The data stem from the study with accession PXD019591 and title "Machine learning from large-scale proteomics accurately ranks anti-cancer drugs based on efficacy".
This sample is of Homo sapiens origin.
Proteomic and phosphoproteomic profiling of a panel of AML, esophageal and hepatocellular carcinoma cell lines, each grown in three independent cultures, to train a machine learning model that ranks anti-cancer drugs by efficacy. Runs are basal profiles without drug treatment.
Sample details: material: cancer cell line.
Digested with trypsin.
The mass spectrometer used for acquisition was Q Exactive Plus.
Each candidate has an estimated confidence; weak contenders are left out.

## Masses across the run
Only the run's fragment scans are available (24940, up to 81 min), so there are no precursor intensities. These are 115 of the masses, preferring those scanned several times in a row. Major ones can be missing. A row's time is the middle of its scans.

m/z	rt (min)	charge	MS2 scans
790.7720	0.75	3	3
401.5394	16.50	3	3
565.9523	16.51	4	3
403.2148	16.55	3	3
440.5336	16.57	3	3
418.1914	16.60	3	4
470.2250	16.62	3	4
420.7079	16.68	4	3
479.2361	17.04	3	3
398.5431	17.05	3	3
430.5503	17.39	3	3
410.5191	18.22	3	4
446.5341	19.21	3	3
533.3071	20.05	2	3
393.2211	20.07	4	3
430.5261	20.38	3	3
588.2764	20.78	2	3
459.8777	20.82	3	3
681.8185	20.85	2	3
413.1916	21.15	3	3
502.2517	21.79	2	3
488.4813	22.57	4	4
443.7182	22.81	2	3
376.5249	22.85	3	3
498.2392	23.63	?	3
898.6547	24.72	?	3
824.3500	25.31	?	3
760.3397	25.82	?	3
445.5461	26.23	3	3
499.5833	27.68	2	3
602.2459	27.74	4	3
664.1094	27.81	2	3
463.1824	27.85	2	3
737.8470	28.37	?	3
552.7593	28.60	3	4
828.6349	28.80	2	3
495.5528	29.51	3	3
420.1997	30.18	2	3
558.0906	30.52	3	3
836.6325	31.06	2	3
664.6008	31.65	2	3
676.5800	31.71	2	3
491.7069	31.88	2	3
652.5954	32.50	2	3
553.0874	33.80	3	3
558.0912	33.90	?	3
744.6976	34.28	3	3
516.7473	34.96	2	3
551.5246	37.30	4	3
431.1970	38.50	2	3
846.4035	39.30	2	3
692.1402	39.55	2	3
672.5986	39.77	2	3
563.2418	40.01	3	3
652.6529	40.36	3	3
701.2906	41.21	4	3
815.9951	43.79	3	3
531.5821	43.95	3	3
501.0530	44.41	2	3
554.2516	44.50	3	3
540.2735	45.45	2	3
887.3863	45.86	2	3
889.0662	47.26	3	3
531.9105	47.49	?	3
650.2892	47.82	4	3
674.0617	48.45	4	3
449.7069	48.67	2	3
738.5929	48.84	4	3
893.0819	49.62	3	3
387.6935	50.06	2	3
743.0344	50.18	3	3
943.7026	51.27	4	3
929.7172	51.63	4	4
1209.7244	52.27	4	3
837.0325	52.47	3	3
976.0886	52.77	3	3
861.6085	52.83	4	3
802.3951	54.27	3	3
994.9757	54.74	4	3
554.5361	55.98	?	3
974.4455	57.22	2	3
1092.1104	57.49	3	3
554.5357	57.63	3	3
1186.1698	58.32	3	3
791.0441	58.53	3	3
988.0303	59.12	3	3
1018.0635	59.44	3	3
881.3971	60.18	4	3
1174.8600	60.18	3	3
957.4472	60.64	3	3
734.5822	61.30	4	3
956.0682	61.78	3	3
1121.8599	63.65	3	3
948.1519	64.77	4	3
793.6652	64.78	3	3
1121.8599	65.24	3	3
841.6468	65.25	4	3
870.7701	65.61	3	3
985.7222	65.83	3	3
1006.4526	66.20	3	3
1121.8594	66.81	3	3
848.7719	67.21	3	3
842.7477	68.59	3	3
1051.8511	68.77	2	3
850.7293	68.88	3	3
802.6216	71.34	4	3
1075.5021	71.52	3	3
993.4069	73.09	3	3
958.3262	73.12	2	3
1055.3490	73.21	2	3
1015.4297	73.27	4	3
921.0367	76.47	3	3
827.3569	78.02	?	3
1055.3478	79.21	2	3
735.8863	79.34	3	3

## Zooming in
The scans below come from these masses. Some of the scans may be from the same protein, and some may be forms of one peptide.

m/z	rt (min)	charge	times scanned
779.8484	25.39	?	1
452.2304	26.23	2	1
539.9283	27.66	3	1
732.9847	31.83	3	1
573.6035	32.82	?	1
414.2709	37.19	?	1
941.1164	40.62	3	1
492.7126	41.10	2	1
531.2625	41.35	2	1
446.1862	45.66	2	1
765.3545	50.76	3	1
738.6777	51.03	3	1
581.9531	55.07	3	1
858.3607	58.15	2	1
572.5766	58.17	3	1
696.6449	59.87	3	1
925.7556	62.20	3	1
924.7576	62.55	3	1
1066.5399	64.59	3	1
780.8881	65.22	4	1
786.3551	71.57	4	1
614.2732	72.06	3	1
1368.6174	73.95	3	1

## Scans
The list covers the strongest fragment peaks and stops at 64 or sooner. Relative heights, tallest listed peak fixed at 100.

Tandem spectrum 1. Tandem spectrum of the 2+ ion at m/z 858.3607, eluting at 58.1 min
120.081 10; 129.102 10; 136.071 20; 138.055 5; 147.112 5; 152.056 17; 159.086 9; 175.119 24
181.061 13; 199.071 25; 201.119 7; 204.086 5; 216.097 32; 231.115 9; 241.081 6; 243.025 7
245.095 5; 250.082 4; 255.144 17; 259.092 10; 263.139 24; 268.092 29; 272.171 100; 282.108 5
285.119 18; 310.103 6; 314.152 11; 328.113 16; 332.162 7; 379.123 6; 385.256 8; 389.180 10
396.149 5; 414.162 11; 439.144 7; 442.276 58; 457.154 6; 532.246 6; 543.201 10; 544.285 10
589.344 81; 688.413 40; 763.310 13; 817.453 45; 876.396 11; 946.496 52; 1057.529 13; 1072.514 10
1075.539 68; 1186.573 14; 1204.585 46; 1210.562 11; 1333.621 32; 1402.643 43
Ranked matches:
1. SQS(ph)EEEEEVFGIPR - 0.99
Source protein: EF-hand calcium-binding domain-containing protein 4B (CRACR2A, Q9BSW2)
Identified fragments: imm. F (120.081) | y1 (175.119) | b2-NH3 (199.071) | b2 (216.097) | internal EE-H2O (241.081) | y2-NH3 (255.144) | internal EE (259.092) | y2 (272.171) | b3-H3PO4 (285.119) | y3 (385.256) | b4-H3PO4 (414.162) | y4 (442.276) | b5-H3PO4 (543.201) | y5 (589.344) | y6 (688.413) | y7 (817.453) | y8 (946.496) | y9-H2O (1057.529) | y9 (1075.539) | y10-H2O (1186.573) | y10 (1204.585) | y11 (1333.621) | y12-H3PO4 (1402.643)

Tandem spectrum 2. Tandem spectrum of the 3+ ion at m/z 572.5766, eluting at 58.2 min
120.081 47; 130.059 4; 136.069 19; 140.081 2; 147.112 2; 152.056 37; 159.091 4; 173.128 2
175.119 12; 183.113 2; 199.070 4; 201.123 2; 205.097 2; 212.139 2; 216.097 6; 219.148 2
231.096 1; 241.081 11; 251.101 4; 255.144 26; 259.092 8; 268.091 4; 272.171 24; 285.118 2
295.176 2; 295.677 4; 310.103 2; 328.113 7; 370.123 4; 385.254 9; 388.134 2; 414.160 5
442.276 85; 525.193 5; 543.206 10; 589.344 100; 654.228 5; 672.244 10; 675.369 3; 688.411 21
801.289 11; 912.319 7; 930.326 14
Same neutral mass as scan 1, at another charge and at about the same time. The peaks in common include scan 1's b2, y1, y2, y3, y4, y5 and y6.
Ranked matches:
1. SQS(ph)EEEEEVFGIPR - 0.98
Source protein: EF-hand calcium-binding domain-containing protein 4B (CRACR2A, Q9BSW2)
Identified fragments: imm. F (120.081) | y1 (175.119) | b2-NH3 (199.070) | internal FG (205.097) | b2 (216.097) | internal EE-CO (231.096) | internal EE-H2O (241.081) | y2-NH3 (255.144) | internal EE (259.092) | y2 (272.171) | b3-H3PO4 (285.118) | y5++ (295.176) | internal EEE-H2O (370.123) | y3 (385.254) | internal EEE (388.134) | b4-H3PO4 (414.160) | y4 (442.276) | b5-H3PO4 (543.206) | y5 (589.344) | b6-H3PO4 (672.244) | y6 (688.411) | b7-H3PO4 (801.289) | b8-H3PO4 (930.326)

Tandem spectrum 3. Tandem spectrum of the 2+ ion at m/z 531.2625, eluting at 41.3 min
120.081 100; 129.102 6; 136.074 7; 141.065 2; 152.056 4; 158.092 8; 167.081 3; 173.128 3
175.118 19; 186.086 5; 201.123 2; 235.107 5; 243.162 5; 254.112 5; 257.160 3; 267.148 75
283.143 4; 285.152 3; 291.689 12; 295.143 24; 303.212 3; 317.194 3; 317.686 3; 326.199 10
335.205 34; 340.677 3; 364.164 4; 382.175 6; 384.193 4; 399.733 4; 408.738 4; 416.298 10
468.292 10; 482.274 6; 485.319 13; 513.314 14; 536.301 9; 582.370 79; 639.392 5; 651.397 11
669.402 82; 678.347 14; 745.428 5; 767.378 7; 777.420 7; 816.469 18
Ranked matches:
1. FFSPS(ph)LKR - 0.99
Source protein: Uncharacterized protein KIAA0930 (KIAA0930, Q6ICG6)
Identified fragments: imm. F (120.081) | y1-NH3 (158.092) | y1 (175.118) | internal FS (235.107) | y4-H3PO4++ (243.162) | a2 (267.148) | y4-H2O++ (283.143) | y5-H3PO4++ (291.689) | b2 (295.143) | y2 (303.212) | y6-H3PO4++ (335.205) | y5++ (340.677) | b3-H2O (364.164) | b3 (382.175) | y6++ (384.193) | y7-H3PO4++ (408.738) | y3 (416.298) | prec-H3PO4++ (482.274) | y4-H3PO4 (485.319) | y5-H3PO4 (582.370) | y6-H3PO4 (669.402) | y6 (767.378) | y7-H3PO4 (816.469)

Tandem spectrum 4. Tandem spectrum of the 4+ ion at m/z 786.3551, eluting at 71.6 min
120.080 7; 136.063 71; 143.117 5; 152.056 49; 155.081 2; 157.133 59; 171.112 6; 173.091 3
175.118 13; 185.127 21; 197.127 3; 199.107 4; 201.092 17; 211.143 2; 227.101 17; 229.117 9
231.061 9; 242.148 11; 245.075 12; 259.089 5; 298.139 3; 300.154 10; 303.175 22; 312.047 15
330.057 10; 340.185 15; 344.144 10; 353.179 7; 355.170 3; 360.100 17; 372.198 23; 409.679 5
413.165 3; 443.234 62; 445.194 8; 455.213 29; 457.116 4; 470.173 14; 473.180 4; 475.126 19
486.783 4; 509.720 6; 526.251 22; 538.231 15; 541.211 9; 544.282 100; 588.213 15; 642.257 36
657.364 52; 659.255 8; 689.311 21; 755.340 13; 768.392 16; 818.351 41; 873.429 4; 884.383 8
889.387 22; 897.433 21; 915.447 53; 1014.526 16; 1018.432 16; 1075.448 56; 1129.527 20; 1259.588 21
Ranked matches:
1. AIPELDAYEAEGLALDDEDVEELTAS(ph)QR - 0.90
Source protein: DNA replication licensing factor MCM2 (MCM2, P49736)
Identified fragments: internal GL-CO (143.117) | internal TA-H2O (155.081) | a2 (157.133) | internal GL (171.112) | internal TA (173.091) | y1 (175.118) | b2 (185.127) | internal PE-CO (199.107) | internal IP (211.143) | internal PE (227.101) | internal LD (229.117) | internal DD (231.061) | internal GLA (242.148) | internal DE (245.075) | internal EE (259.089) | internal LDA (300.154) | y2 (303.175) | internal IPE (340.185) | internal LDD (344.144) | internal DDE (360.100) | y3-H3PO4 (372.198) | y4-H3PO4 (443.234) | internal PELD (455.213) | y3 (470.173) | internal DDED (475.126) | internal PELDA (526.251) | y4 (541.211) | y5-H3PO4 (544.282) | y5 (642.257) | y6-H3PO4 (657.364) | internal PELDAY (689.311) | y6 (755.340) | b8 (873.429) | y7 (884.383) | y8-H3PO4 (915.447)

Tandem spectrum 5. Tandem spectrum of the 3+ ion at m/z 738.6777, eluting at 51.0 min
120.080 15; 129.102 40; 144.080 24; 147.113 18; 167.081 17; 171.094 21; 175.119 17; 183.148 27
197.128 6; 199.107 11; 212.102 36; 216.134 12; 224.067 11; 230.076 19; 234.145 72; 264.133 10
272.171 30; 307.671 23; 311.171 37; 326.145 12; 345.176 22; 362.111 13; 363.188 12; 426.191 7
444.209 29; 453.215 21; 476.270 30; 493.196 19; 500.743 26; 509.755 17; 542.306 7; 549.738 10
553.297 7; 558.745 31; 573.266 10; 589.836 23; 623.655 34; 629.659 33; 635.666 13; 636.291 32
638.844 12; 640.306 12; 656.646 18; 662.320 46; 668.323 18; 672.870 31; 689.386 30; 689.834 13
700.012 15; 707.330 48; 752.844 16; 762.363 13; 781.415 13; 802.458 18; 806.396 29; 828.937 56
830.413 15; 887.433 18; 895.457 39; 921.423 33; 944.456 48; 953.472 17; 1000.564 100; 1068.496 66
Ranked matches:
1. LPNNS(ph)SRPST(ph)PTINVLESK - 0.35
2. LPNNSSRPS(ph)T(ph)PTINVLESK - 0.30
3. LPNNSS(ph)RPST(ph)PTINVLESK - 0.25
Source protein: Histone-lysine N-methyltransferase EZH2 (EZH2, Q15910)
Identified fragments, taking the likeliest candidate: y1-H2O (129.102) | y1 (147.113) | a2 (183.148) | y2-H2O (216.134) | y2 (234.145) | internal PNN (326.145) | y3-H2O (345.176) | y3 (363.188) | y4 (476.270) | y10-H3PO4++ (542.306) | b10-H3PO4++ (558.745) | y6 (689.386) | y7 (802.458) | y9 (1000.564)

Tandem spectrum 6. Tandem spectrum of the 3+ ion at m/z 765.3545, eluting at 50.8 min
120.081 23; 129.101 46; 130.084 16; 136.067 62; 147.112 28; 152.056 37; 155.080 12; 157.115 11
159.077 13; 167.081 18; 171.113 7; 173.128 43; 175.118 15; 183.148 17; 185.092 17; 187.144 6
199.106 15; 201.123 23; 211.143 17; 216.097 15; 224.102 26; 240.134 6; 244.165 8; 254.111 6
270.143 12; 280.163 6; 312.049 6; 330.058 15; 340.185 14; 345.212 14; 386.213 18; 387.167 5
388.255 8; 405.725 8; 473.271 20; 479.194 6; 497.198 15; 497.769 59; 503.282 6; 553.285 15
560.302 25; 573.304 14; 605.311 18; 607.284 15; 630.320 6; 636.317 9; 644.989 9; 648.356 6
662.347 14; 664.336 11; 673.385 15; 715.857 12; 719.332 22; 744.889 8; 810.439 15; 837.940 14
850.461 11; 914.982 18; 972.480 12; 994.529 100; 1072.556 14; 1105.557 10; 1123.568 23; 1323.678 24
Ranked matches:
1. SGTTS(ph)ESGALSLEPSHIGDLQK - 0.30
2. SGTT(ph)SESGALSLEPSHIGDLQK - 0.20
3. SGT(ph)TSESGALSLEPSHIGDLQK - 0.15
4. S(ph)GTTSESGALSLEPSHIGDLQK - 0.10
5. other - 0.25
Source protein: FMR1-interacting protein NUFIP2 (NUFIP2, Q7Z417), if the peptide is right
Identified fragments, taking the likeliest candidate: y1-H2O (129.101) | y1-NH3 (130.084) | y1 (147.112) | internal SGA (216.097) | internal LEP (340.185) | y3 (388.255) | y7++ (405.725) | y9++ (497.769) | y4 (503.282) | y10-H2O++ (553.285) | y5 (560.302) | internal PSHIGD (607.284) | y12++ (662.347) | y6 (673.385) | y7 (810.439) | y9 (994.529) | y10-H2O (1105.557) | y10 (1123.568) | y12 (1323.678)

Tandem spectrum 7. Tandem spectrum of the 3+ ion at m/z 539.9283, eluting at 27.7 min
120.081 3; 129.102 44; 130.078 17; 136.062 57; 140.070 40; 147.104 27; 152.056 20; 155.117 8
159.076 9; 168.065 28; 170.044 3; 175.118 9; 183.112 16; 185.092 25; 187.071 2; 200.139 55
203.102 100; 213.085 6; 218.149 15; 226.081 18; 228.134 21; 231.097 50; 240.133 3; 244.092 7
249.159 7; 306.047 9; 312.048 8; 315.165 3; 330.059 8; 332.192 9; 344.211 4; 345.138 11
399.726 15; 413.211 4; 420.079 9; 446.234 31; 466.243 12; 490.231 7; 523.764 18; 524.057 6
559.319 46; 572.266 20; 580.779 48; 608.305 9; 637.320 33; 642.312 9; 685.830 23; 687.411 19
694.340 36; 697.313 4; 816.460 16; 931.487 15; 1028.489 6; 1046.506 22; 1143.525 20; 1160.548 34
Ranked matches:
1. TENLNDDEKLNNAK - 0.99
Source protein: Plastin-2 (LCP1, P13796)
Identified fragments: y1-H2O (129.102) | y2-H2O (200.139) | a2 (203.102) | b2-H2O (213.085) | y2 (218.149) | internal EN-H2O (226.081) | internal NL (228.134) | b2 (231.097) | internal EN (244.092) | y3-NH3 (315.165) | y3 (332.192) | y6++ (344.211) | b3 (345.138) | y7-H2O++ (399.726) | internal LNNA (413.211) | y4 (446.234) | y8++ (466.243) | y9++ (523.764) | y5 (559.319) | b5 (572.266) | y10++ (580.779) | y11++ (637.320) | y12-NH3++ (685.830) | y6 (687.411) | y12++ (694.340) | y7 (816.460) | y8 (931.487) | y9-H2O (1028.489) | y9 (1046.506) | y10-NH3 (1143.525) | y10 (1160.548)

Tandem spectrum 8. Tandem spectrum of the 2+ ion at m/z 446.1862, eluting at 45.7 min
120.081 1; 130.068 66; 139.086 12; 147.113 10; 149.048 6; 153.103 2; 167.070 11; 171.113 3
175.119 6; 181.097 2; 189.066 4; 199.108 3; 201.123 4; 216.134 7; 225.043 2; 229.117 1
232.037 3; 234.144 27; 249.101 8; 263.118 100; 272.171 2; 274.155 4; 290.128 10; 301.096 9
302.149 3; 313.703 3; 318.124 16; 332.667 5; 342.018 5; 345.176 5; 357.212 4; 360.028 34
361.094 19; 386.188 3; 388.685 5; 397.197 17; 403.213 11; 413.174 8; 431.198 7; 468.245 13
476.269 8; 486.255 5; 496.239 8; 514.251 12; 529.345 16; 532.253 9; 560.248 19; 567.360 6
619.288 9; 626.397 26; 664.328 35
Ranked matches: none found

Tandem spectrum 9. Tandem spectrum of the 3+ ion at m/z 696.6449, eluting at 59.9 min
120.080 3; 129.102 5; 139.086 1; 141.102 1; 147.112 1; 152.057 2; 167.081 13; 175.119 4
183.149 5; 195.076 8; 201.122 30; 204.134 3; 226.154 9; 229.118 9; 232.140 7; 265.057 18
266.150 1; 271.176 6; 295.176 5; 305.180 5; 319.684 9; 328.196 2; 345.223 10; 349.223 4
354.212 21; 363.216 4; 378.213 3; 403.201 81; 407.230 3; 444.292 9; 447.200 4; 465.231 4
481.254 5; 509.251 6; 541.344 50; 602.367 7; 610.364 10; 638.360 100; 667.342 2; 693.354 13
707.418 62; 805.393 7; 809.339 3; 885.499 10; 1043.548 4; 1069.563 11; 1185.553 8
Ranked matches:
1. DLSTS(ph)PKPS(ph)PIPS(ph)PVLGR - 0.45
2. DLS(ph)TSPKPS(ph)PIPS(ph)PVLGR - 0.25
3. DLST(ph)SPKPS(ph)PIPS(ph)PVLGR - 0.15
4. DLS(ph)TS(ph)PKPSPIPS(ph)PVLGR - 0.05
Source protein: EH domain-binding protein 1 (EHBP1, Q8NDI1)
Identified fragments, taking the likeliest candidate: y1 (175.119) | a2 (201.122) | internal PK (226.154) | b2 (229.118) | y2 (232.140) | internal S(ph)P (265.057) | y5++ (271.176) | y3-NH3 (328.196) | y3 (345.223) | y7-H3PO4++ (354.212) | y7++ (403.201) | y4 (444.292) | y5 (541.344) | y6-H3PO4 (610.364) | y7-H3PO4 (707.418) | y7 (805.393) | b7 (809.339) | b11-H3PO4 (1185.553)

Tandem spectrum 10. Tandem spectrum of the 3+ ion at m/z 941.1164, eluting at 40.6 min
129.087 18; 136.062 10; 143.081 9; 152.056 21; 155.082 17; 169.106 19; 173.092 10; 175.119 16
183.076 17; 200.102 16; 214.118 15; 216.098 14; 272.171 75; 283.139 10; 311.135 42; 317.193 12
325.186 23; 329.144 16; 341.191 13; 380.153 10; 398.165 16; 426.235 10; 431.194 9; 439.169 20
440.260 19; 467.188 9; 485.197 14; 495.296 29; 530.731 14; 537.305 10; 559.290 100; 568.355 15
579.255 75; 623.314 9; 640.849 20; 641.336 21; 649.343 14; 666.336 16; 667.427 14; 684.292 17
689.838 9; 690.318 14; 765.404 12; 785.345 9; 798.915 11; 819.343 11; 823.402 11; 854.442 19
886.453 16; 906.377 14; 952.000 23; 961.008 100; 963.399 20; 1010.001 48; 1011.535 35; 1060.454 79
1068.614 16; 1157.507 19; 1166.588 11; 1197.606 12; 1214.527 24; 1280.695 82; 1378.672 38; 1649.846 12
Ranked matches:
1. EAQSSQATPVQTSQPDSSNIVKVS(ph)PR - 0.90
Source protein: 5'-3' exoribonuclease 1 (XRN1, Q8IZH2)
Identified fragments: a2 (173.092) | y1 (175.119) | b2-H2O (183.076) | internal AQ (200.102) | internal QS (216.098) | y2 (272.171) | b3-H2O (311.135) | internal PVQ (325.186) | b3 (329.144) | y3-H3PO4 (341.191) | b4-H2O (398.165) | internal TPVQ (426.235) | y3 (439.169) | y4-H3PO4 (440.260) | b5-H2O (485.197) | y5-H3PO4 (568.355) | y12-H3PO4++ (640.849) | y5 (666.336) | y6-H3PO4 (667.427) | b7-H2O (684.292) | y12++ (689.838) | y6 (765.404) | b8-H2O (785.345) | y15-H3PO4++ (798.915) | y18-H3PO4++ (961.008) | y18++ (1010.001) | y19-H3PO4++ (1011.535) | y10-H3PO4 (1068.614) | y10 (1166.588) | y12-H3PO4 (1280.695) | y12 (1378.672)

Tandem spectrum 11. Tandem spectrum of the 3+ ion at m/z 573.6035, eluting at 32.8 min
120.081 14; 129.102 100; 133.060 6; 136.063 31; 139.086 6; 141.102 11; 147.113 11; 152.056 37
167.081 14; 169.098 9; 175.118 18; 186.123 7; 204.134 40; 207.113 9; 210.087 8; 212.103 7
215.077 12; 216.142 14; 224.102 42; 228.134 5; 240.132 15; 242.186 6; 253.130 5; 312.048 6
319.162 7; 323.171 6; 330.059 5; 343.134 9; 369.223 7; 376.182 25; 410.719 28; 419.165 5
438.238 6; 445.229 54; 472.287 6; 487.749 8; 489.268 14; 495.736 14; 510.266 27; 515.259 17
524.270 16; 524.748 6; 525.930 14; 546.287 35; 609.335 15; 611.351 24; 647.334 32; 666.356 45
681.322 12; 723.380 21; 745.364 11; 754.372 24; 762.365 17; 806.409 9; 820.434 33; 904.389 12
Ranked matches:
1. IKEKGS(ph)FSDTGLGDGK - 0.50
2. IKEKGSFS(ph)DTGLGDGK - 0.50
Source protein: Thyroid hormone receptor-associated protein 3 (THRAP3, Q9Y2W1)
Identified fragments, taking the likeliest candidate: imm. F (120.081) | y1-H2O (129.102) | y1 (147.113) | y2-H2O (186.123) | y2 (204.134) | internal GLG (228.134) | b2 (242.186) | y3 (319.162) | y4 (376.182) | b9-H3PO4++ (487.749) | y5 (489.268) | y6 (546.287) | y7 (647.334) | y15-H3PO4++ (754.372) | y8 (762.365)

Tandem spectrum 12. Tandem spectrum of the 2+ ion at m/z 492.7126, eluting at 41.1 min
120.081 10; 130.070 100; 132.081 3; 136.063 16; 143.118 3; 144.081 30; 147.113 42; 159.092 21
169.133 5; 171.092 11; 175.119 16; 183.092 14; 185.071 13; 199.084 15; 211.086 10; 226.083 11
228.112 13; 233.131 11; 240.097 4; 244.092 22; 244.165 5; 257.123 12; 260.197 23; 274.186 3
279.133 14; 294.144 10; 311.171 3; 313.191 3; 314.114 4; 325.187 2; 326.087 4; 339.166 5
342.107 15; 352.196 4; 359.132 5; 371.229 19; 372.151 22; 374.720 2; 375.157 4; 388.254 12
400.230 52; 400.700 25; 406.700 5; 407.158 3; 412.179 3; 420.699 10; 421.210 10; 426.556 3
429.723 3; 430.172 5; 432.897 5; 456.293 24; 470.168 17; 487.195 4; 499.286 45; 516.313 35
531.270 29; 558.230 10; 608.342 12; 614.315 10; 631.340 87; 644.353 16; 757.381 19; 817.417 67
Ranked matches:
1. S(ph)WDQQIK - 0.99
Source protein: Histone RNA hairpin-binding protein (SLBP, Q14493)
Identified fragments: y1 (147.113) | imm. W (159.092) | y2 (260.197) | a2 (326.087) | y3-NH3 (371.229) | internal DQQ (372.151) | y3 (388.254) | y6-NH3++ (400.700) | internal WDQ (430.172) | y4-NH3 (499.286) | y4 (516.313) | internal WDQQ (558.230) | y5-NH3 (614.315) | y5 (631.340) | y6 (817.417)

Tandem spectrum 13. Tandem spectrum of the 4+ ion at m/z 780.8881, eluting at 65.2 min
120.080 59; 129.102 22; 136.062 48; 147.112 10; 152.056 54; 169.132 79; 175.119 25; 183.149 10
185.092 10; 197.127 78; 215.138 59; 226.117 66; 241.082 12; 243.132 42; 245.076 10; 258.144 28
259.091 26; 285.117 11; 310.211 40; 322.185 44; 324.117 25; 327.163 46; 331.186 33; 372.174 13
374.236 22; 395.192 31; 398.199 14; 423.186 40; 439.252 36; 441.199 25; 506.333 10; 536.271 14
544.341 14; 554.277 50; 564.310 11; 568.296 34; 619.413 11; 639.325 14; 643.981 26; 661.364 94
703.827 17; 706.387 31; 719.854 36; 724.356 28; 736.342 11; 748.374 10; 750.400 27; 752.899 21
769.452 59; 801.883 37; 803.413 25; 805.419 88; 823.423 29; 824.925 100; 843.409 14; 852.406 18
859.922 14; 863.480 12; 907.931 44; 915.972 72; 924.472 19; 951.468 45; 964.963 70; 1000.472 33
Ranked matches:
1. EDPVLPVLEEAPQTPVAFDHS(ph)PQGLVQK - 0.99
Source protein: Coiled-coil domain-containing protein 88B (CCDC88B, A6NC98)
Identified fragments: imm. F (120.080) | y1-H2O (129.102) | y1 (147.112) | b2 (245.076) | y2-NH3 (258.144) | internal PVL (310.211) | b3-H2O (324.117) | internal PQT (327.163) | internal LEE (372.174) | y3 (374.236) | internal APQT (398.199) | b4-H2O (423.186) | internal PVLE (439.252) | b4 (441.199) | internal PVLPV (506.333) | b5-H2O (536.271) | y5 (544.341) | b5 (554.277) | internal PVLEE (568.296) | internal PVLPVL (619.413) | y12++ (703.827) | b7 (750.400) | y14-H3PO4++ (752.899) | y7 (769.452) | y14++ (801.883) | y15-H3PO4++ (803.413) | y15-H2O++ (843.409) | y15++ (852.406) | b8 (863.480) | y16-NH3++ (907.931) | y17-H3PO4++ (915.972) | y17++ (964.963) | y18++ (1000.472)

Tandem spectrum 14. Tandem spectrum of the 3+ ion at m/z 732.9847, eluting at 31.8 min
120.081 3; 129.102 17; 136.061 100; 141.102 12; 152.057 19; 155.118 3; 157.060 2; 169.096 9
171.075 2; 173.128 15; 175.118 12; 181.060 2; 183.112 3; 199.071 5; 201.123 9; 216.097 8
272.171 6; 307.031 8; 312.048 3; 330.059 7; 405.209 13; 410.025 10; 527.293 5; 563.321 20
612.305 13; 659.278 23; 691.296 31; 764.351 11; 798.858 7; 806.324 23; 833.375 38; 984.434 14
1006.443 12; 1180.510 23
Ranked matches:
1. LSSQSS(ph)PIHSSTVDGNDTER - 0.90
Source protein: 5'-3' DNA helicase ZGRF1 (ZGRF1, Q86YA3)
Identified fragments: a2 (173.128) | y1 (175.118) | b2-H2O (183.112) | b2 (201.123) | y3 (405.209) | y12++ (659.278) | y6 (691.296) | y14++ (764.351) | y15-H3PO4++ (798.858) | y7 (806.324) | y9 (1006.443) | y11 (1180.510)

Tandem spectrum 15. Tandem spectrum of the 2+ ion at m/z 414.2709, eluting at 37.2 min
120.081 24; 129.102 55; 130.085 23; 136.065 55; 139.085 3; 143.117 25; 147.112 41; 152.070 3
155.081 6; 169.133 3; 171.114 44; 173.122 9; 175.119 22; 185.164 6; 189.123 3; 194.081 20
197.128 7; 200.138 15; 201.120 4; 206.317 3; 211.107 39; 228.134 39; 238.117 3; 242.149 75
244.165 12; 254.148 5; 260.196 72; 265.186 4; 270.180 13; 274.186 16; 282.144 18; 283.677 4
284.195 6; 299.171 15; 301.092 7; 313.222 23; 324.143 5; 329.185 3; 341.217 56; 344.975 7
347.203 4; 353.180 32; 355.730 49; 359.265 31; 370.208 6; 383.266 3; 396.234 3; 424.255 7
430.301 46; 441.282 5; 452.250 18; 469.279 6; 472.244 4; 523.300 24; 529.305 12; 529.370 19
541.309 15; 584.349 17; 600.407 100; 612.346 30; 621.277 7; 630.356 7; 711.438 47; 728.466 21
Ranked matches:
1. VAGAIGIVK - 0.99
Source protein: 5'-3' DNA helicase ZGRF1 (ZGRF1, Q86YA3)
Identified fragments: y1-H2O (129.102) | y1-NH3 (130.085) | a2 (143.117) | y1 (147.112) | b2 (171.114) | a3 (200.138) | b3 (228.134) | internal GAI (242.149) | y5++ (265.186) | internal GIV (270.180) | internal IGI (284.195) | b4 (299.171) | y3 (359.265) | internal IGIV (383.266) | a6 (441.282) | b6 (469.279) | y5 (529.370) | y6 (600.407) | y8-NH3 (711.438) | y8 (728.466)

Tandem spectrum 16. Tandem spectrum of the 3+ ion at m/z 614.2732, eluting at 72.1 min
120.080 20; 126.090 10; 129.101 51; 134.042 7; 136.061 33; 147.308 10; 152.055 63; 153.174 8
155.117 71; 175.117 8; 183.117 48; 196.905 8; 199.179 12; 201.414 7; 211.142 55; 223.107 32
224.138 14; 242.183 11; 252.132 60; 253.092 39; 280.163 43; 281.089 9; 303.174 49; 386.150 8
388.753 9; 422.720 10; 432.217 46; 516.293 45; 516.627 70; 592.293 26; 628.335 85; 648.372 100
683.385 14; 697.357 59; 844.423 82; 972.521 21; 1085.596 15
Ranked matches:
1. S(ph)LS(ph)PLIKFS(ph)PVEQR - 0.98
Source protein: HAUS augmin-like complex subunit 6 (HAUS6, Q7Z4H7)
Identified fragments: imm. F (120.080) | y1 (175.117) | internal PL (211.142) | internal IK (242.183) | a2 (253.092) | b2 (281.089) | y2 (303.174) | y7-H3PO4++ (422.720) | y3 (432.217) | y9++ (592.293) | y5 (628.335) | y11-H3PO4++ (648.372) | y11++ (697.357) | y7-H3PO4 (844.423) | y8-H3PO4 (972.521) | y9-H3PO4 (1085.596)

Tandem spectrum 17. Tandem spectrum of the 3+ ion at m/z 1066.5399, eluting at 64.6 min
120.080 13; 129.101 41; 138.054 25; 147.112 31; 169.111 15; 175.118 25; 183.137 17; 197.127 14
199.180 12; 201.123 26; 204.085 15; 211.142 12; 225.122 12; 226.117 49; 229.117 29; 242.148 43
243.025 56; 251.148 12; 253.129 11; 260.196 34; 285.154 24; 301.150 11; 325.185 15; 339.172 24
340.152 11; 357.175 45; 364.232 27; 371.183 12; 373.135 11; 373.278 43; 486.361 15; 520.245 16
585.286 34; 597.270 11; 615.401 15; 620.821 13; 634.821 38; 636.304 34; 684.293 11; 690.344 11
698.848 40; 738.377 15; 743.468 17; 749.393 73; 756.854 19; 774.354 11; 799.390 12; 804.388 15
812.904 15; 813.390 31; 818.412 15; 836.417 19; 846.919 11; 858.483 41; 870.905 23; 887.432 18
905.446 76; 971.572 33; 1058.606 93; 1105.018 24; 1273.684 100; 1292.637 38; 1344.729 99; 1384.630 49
Ranked matches:
1. LQEQHLSS(ph)PQGVQLDIASQSLDQEILLK - 0.95
Source protein: Bcl-2-like protein 13 (BCL2L13, Q9BXK5)
Identified fragments: y1-H2O (129.101) | y1 (147.112) | internal LS (201.123) | b2-NH3 (225.122) | internal PQ (226.117) | internal LD (229.117) | b2 (242.148) | internal HL (251.148) | y2 (260.196) | internal QGV (285.154) | internal QLD (357.175) | internal DQE (373.135) | y3 (373.278) | y4 (486.361) | y5 (615.401) | b5 (636.304) | b12-NH3++ (684.293) | y6 (743.468) | b6 (749.393) | b13++ (756.854) | b14-H2O++ (804.388) | b14++ (813.390) | b7-H2O (818.412) | b7 (836.417) | y7 (858.483) | b15++ (870.905) | b8-H3PO4 (905.446) | y8 (971.572) | y9 (1058.606) | b20-H2O++ (1105.018) | y11 (1273.684) | y12 (1344.729) | b12 (1384.630)

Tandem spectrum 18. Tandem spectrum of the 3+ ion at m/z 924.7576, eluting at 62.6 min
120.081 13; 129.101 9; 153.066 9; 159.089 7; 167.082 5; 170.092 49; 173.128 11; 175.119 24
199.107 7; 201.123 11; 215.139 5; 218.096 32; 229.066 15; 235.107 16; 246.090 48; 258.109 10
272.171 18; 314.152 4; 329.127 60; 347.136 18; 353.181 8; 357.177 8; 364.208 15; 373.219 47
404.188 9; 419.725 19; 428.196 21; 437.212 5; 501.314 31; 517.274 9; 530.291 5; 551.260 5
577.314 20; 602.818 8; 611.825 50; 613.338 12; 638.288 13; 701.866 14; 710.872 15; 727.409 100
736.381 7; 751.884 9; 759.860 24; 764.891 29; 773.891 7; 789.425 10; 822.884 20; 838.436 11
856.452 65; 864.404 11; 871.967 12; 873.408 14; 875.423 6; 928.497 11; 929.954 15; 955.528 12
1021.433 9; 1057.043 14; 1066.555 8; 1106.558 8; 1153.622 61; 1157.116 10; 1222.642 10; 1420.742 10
Ranked matches:
1. NMTVEQLLTGS(ph)PTS(ph)PTVEPEKPTR - 0.98
Source protein: (E3-independent) E2 ubiquitin-conjugating enzyme (UBE2O, Q9C0C9)
Identified fragments: internal TV-CO (173.128) | y1 (175.119) | internal PT (199.107) | internal TV (201.123) | internal LT (215.139) | a2 (218.096) | b2-NH3 (229.066) | b2 (246.090) | internal EQ (258.109) | b3-H2O (329.127) | b3 (347.136) | internal VEQ (357.177) | y6++ (364.208) | y3 (373.219) | y7-H2O++ (419.725) | b4-H2O (428.196) | y4 (501.314) | y10++ (577.314) | y11-H3PO4++ (611.825) | y13-H3PO4++ (710.872) | y6 (727.409) | y13++ (759.860) | y15-H3PO4++ (822.884) | y7-H2O (838.436) | y7 (856.452) | y16-H3PO4++ (873.408) | y17-H3PO4++ (929.954) | y8 (955.528) | y10 (1153.622) | y11-H3PO4 (1222.642) | y13-H3PO4 (1420.742)

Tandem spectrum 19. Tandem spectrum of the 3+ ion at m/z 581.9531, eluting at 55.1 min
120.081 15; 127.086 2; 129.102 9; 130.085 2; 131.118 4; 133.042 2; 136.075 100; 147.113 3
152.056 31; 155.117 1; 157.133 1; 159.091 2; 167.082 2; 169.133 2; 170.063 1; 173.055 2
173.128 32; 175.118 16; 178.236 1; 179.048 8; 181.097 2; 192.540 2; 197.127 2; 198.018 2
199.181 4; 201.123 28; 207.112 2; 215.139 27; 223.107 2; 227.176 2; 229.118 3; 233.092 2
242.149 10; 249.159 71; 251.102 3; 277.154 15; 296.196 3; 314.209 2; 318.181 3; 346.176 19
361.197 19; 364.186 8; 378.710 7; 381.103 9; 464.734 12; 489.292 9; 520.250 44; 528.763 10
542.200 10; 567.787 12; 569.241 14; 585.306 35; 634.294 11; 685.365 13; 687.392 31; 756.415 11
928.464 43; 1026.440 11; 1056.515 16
Ranked matches:
1. LYSILQGDS(ph)PTKWR - 0.99
Source protein: U2 snRNP-associated SURP motif-containing protein (U2SURP, O15042)
Identified fragments: imm. Y (136.075) | imm. W (159.091) | internal GD (173.055) | internal SI-CO (173.128) | y1 (175.118) | internal IL-CO (199.181) | internal SI (201.123) | internal YS-CO (223.107) | internal IL (227.176) | internal YS-H2O (233.092) | internal LQ (242.149) | a2 (249.159) | internal YS (251.102) | b2 (277.154) | internal SIL-H2O (296.196) | internal SIL (314.209) | b3-H2O (346.176) | y2 (361.197) | b3 (364.186) | y6-H3PO4++ (378.710) | y8-H3PO4++ (464.734) | y3 (489.292) | y9-H3PO4++ (528.763) | y9-NH3++ (569.241) | y10-H3PO4++ (585.306) | y10++ (634.294) | y12-H3PO4++ (685.365) | y5 (687.392) | y6-H3PO4 (756.415) | y8-H3PO4 (928.464) | y8 (1026.440)

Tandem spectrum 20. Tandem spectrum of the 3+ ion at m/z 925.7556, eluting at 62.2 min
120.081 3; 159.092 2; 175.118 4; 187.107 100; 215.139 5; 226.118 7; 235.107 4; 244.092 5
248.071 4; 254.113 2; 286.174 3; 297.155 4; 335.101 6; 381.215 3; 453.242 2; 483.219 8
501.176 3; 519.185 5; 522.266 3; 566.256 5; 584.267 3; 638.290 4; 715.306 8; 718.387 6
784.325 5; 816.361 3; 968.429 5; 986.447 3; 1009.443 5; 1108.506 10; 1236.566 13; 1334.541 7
Ranked matches:
1. SC(cam)SPSPVS(ph)PQVQPQAADTISDSVAVPA - 0.90
Source protein: Anillin (ANLN, Q9NQW6)
Identified fragments: y2 (187.107) | internal TI (215.139) | internal PQ (226.118) | b2 (248.071) | y3 (286.174) | internal PQA (297.155) | b3 (335.101) | internal PSPV (381.215) | internal PQVQ (453.242) | internal PQAAD (483.219) | b5-H2O (501.176) | b5 (519.185) | internal PQAADT (584.267) | b7 (715.306) | b8-H3PO4 (784.325) | b10-H3PO4 (1009.443) | b11-H3PO4 (1108.506) | b12-H3PO4 (1236.566) | b12 (1334.541)

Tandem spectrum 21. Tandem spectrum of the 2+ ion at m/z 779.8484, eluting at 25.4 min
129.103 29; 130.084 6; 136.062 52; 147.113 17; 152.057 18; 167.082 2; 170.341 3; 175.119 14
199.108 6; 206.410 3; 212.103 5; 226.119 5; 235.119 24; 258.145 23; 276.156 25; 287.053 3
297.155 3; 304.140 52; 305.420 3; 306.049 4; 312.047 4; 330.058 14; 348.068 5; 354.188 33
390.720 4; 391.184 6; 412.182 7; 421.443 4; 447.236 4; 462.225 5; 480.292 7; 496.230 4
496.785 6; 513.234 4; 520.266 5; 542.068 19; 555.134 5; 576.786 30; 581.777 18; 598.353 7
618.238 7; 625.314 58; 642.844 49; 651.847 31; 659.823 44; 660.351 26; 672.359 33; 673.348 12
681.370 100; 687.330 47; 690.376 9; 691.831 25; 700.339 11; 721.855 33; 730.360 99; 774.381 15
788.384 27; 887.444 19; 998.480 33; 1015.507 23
Ranked matches:
1. AAS(ph)PHQVTPQADEK - 0.99
Source protein: Histone-lysine N-methyltransferase, H3 lysine-36 specific (NSD1, Q96L73)
Identified fragments: y1-H2O (129.103) | y1-NH3 (130.084) | y1 (147.113) | b3-H3PO4 (212.103) | y2-H2O (258.145) | y2 (276.156) | internal PQA (297.155) | y3 (391.184) | internal PQAD (412.182) | y4 (462.225) | y10++ (576.786) | y11++ (625.314) | y12-H3PO4++ (659.823) | internal PHQVTP (660.351) | b7-H3PO4 (673.348) | y6 (687.330) | b8-H3PO4 (774.381) | y7 (788.384) | y8 (887.444) | y9-NH3 (998.480) | y9 (1015.507)

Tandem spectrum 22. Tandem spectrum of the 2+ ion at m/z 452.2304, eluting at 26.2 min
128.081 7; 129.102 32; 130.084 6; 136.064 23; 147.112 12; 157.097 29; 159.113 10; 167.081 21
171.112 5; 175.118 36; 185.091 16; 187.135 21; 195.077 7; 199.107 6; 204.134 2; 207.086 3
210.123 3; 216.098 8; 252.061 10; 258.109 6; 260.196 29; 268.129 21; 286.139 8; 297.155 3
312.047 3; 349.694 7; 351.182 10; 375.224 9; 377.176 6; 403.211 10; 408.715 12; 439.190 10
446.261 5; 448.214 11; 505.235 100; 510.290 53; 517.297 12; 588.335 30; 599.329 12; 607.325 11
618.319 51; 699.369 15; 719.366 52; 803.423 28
Ranked matches:
1. (ac)-AATLGSGER - 0.99
Source protein: DnaJ homolog subfamily C member 18 (DNAJC18, Q9H819)
Identified fragments: a2 (157.097) | b2-H2O (167.081) | internal LG (171.112) | y1 (175.118) | b2 (185.091) | y4-NH3++ (216.098) | b3-H2O (268.129) | b3 (286.139) | y7-H2O++ (351.182) | y4 (448.214) | y5 (505.235) | y6 (618.319) | y7 (719.366)
Likely also present: VSQAAADLK (2+), giving y1 (147.112) | y2 (260.196) | y3 (375.224) | y4 (446.261) | y5 (517.297) | y6 (588.335) | y8 (803.423)

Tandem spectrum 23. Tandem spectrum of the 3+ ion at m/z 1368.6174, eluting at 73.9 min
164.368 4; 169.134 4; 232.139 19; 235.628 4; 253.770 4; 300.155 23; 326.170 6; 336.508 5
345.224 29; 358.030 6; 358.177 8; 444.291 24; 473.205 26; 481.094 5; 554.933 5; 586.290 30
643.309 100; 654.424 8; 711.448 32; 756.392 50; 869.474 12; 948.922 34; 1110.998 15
Ranked matches:
1. (ac)-MLADLGLIGTIGEDDEVPVEPESDS(ph)GDEEEEGPIVLGR - 0.45
2. (ac)-MLADLGLIGTIGEDDEVPVEPES(ph)DSGDEEEEGPIVLGR - 0.40
Source protein: Probable ATP-dependent RNA helicase DDX27 (DDX27, Q96GQ7)
Identified fragments, taking the likeliest candidate: y2 (232.139) | internal LAD (300.155) | internal EVP (326.170) | y3 (345.224) | b3 (358.177) | y4 (444.291) | b4 (473.205) | b5 (586.290) | b6 (643.309) | y6 (654.424) | y7 (711.448) | b7 (756.392) | b8 (869.474) | y18-H3PO4++ (948.922)

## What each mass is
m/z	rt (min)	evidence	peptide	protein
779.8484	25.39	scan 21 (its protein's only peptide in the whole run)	AAS(ph)PHQVTPQADEK	NSD1 (rests on one peptide)
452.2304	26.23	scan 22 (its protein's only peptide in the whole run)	(ac)-AATLGSGER	DNAJC18 (rests on one peptide)
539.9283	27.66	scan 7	TENLNDDEKLNNAK	LCP1
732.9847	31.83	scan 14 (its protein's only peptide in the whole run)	LSSQSS(ph)PIHSSTVDGNDTER	ZGRF1 (rests on one peptide)
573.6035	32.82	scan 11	IKEKGS(ph)FSDTGLGDGK (site uncertain)	THRAP3
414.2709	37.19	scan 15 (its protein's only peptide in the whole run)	VAGAIGIVK	ZGRF1 (rests on one peptide)
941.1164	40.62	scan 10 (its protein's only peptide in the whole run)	EAQSSQATPVQTSQPDSSNIVKVS(ph)PR	XRN1 (rests on one peptide)
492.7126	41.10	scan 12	S(ph)WDQQIK	SLBP
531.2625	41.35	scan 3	FFSPS(ph)LKR	KIAA0930
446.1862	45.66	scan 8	unknown	-
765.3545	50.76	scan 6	SGTTS(ph)ESGALSLEPSHIGDLQK (only a guess)	NUFIP2, if the peptide is right
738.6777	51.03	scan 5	LPNNS(ph)SRPST(ph)PTINVLESK (site uncertain)	EZH2
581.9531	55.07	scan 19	LYSILQGDS(ph)PTKWR	U2SURP
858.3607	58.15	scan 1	SQS(ph)EEEEEVFGIPR	CRACR2A
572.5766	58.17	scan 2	SQS(ph)EEEEEVFGIPR	CRACR2A
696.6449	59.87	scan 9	DLSTS(ph)PKPS(ph)PIPS(ph)PVLGR (site uncertain)	EHBP1
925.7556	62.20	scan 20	SC(cam)SPSPVS(ph)PQVQPQAADTISDSVAVPA	ANLN
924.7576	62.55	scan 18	NMTVEQLLTGS(ph)PTS(ph)PTVEPEKPTR	UBE2O
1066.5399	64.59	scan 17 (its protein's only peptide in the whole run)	LQEQHLSS(ph)PQGVQLDIASQSLDQEILLK	BCL2L13 (rests on one peptide)
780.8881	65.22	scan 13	EDPVLPVLEEAPQTPVAFDHS(ph)PQGLVQK	CCDC88B
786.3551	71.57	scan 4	AIPELDAYEAEGLALDDEDVEELTAS(ph)QR	MCM2
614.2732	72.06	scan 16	S(ph)LS(ph)PLIKFS(ph)PVEQR	HAUS6
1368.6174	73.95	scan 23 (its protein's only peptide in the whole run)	(ac)-MLADLGLIGTIGEDDEVPVEPESDS(ph)GDEEEEGPIVLGR (site uncertain)	DDX27 (rests on one peptide)

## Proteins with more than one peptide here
- Scans 14 and 15: 2 peptides of 5'-3' DNA helicase ZGRF1 (ZGRF1, Q86YA3). These scans cover residues 75-83 and 331-350 of its 2104 residues.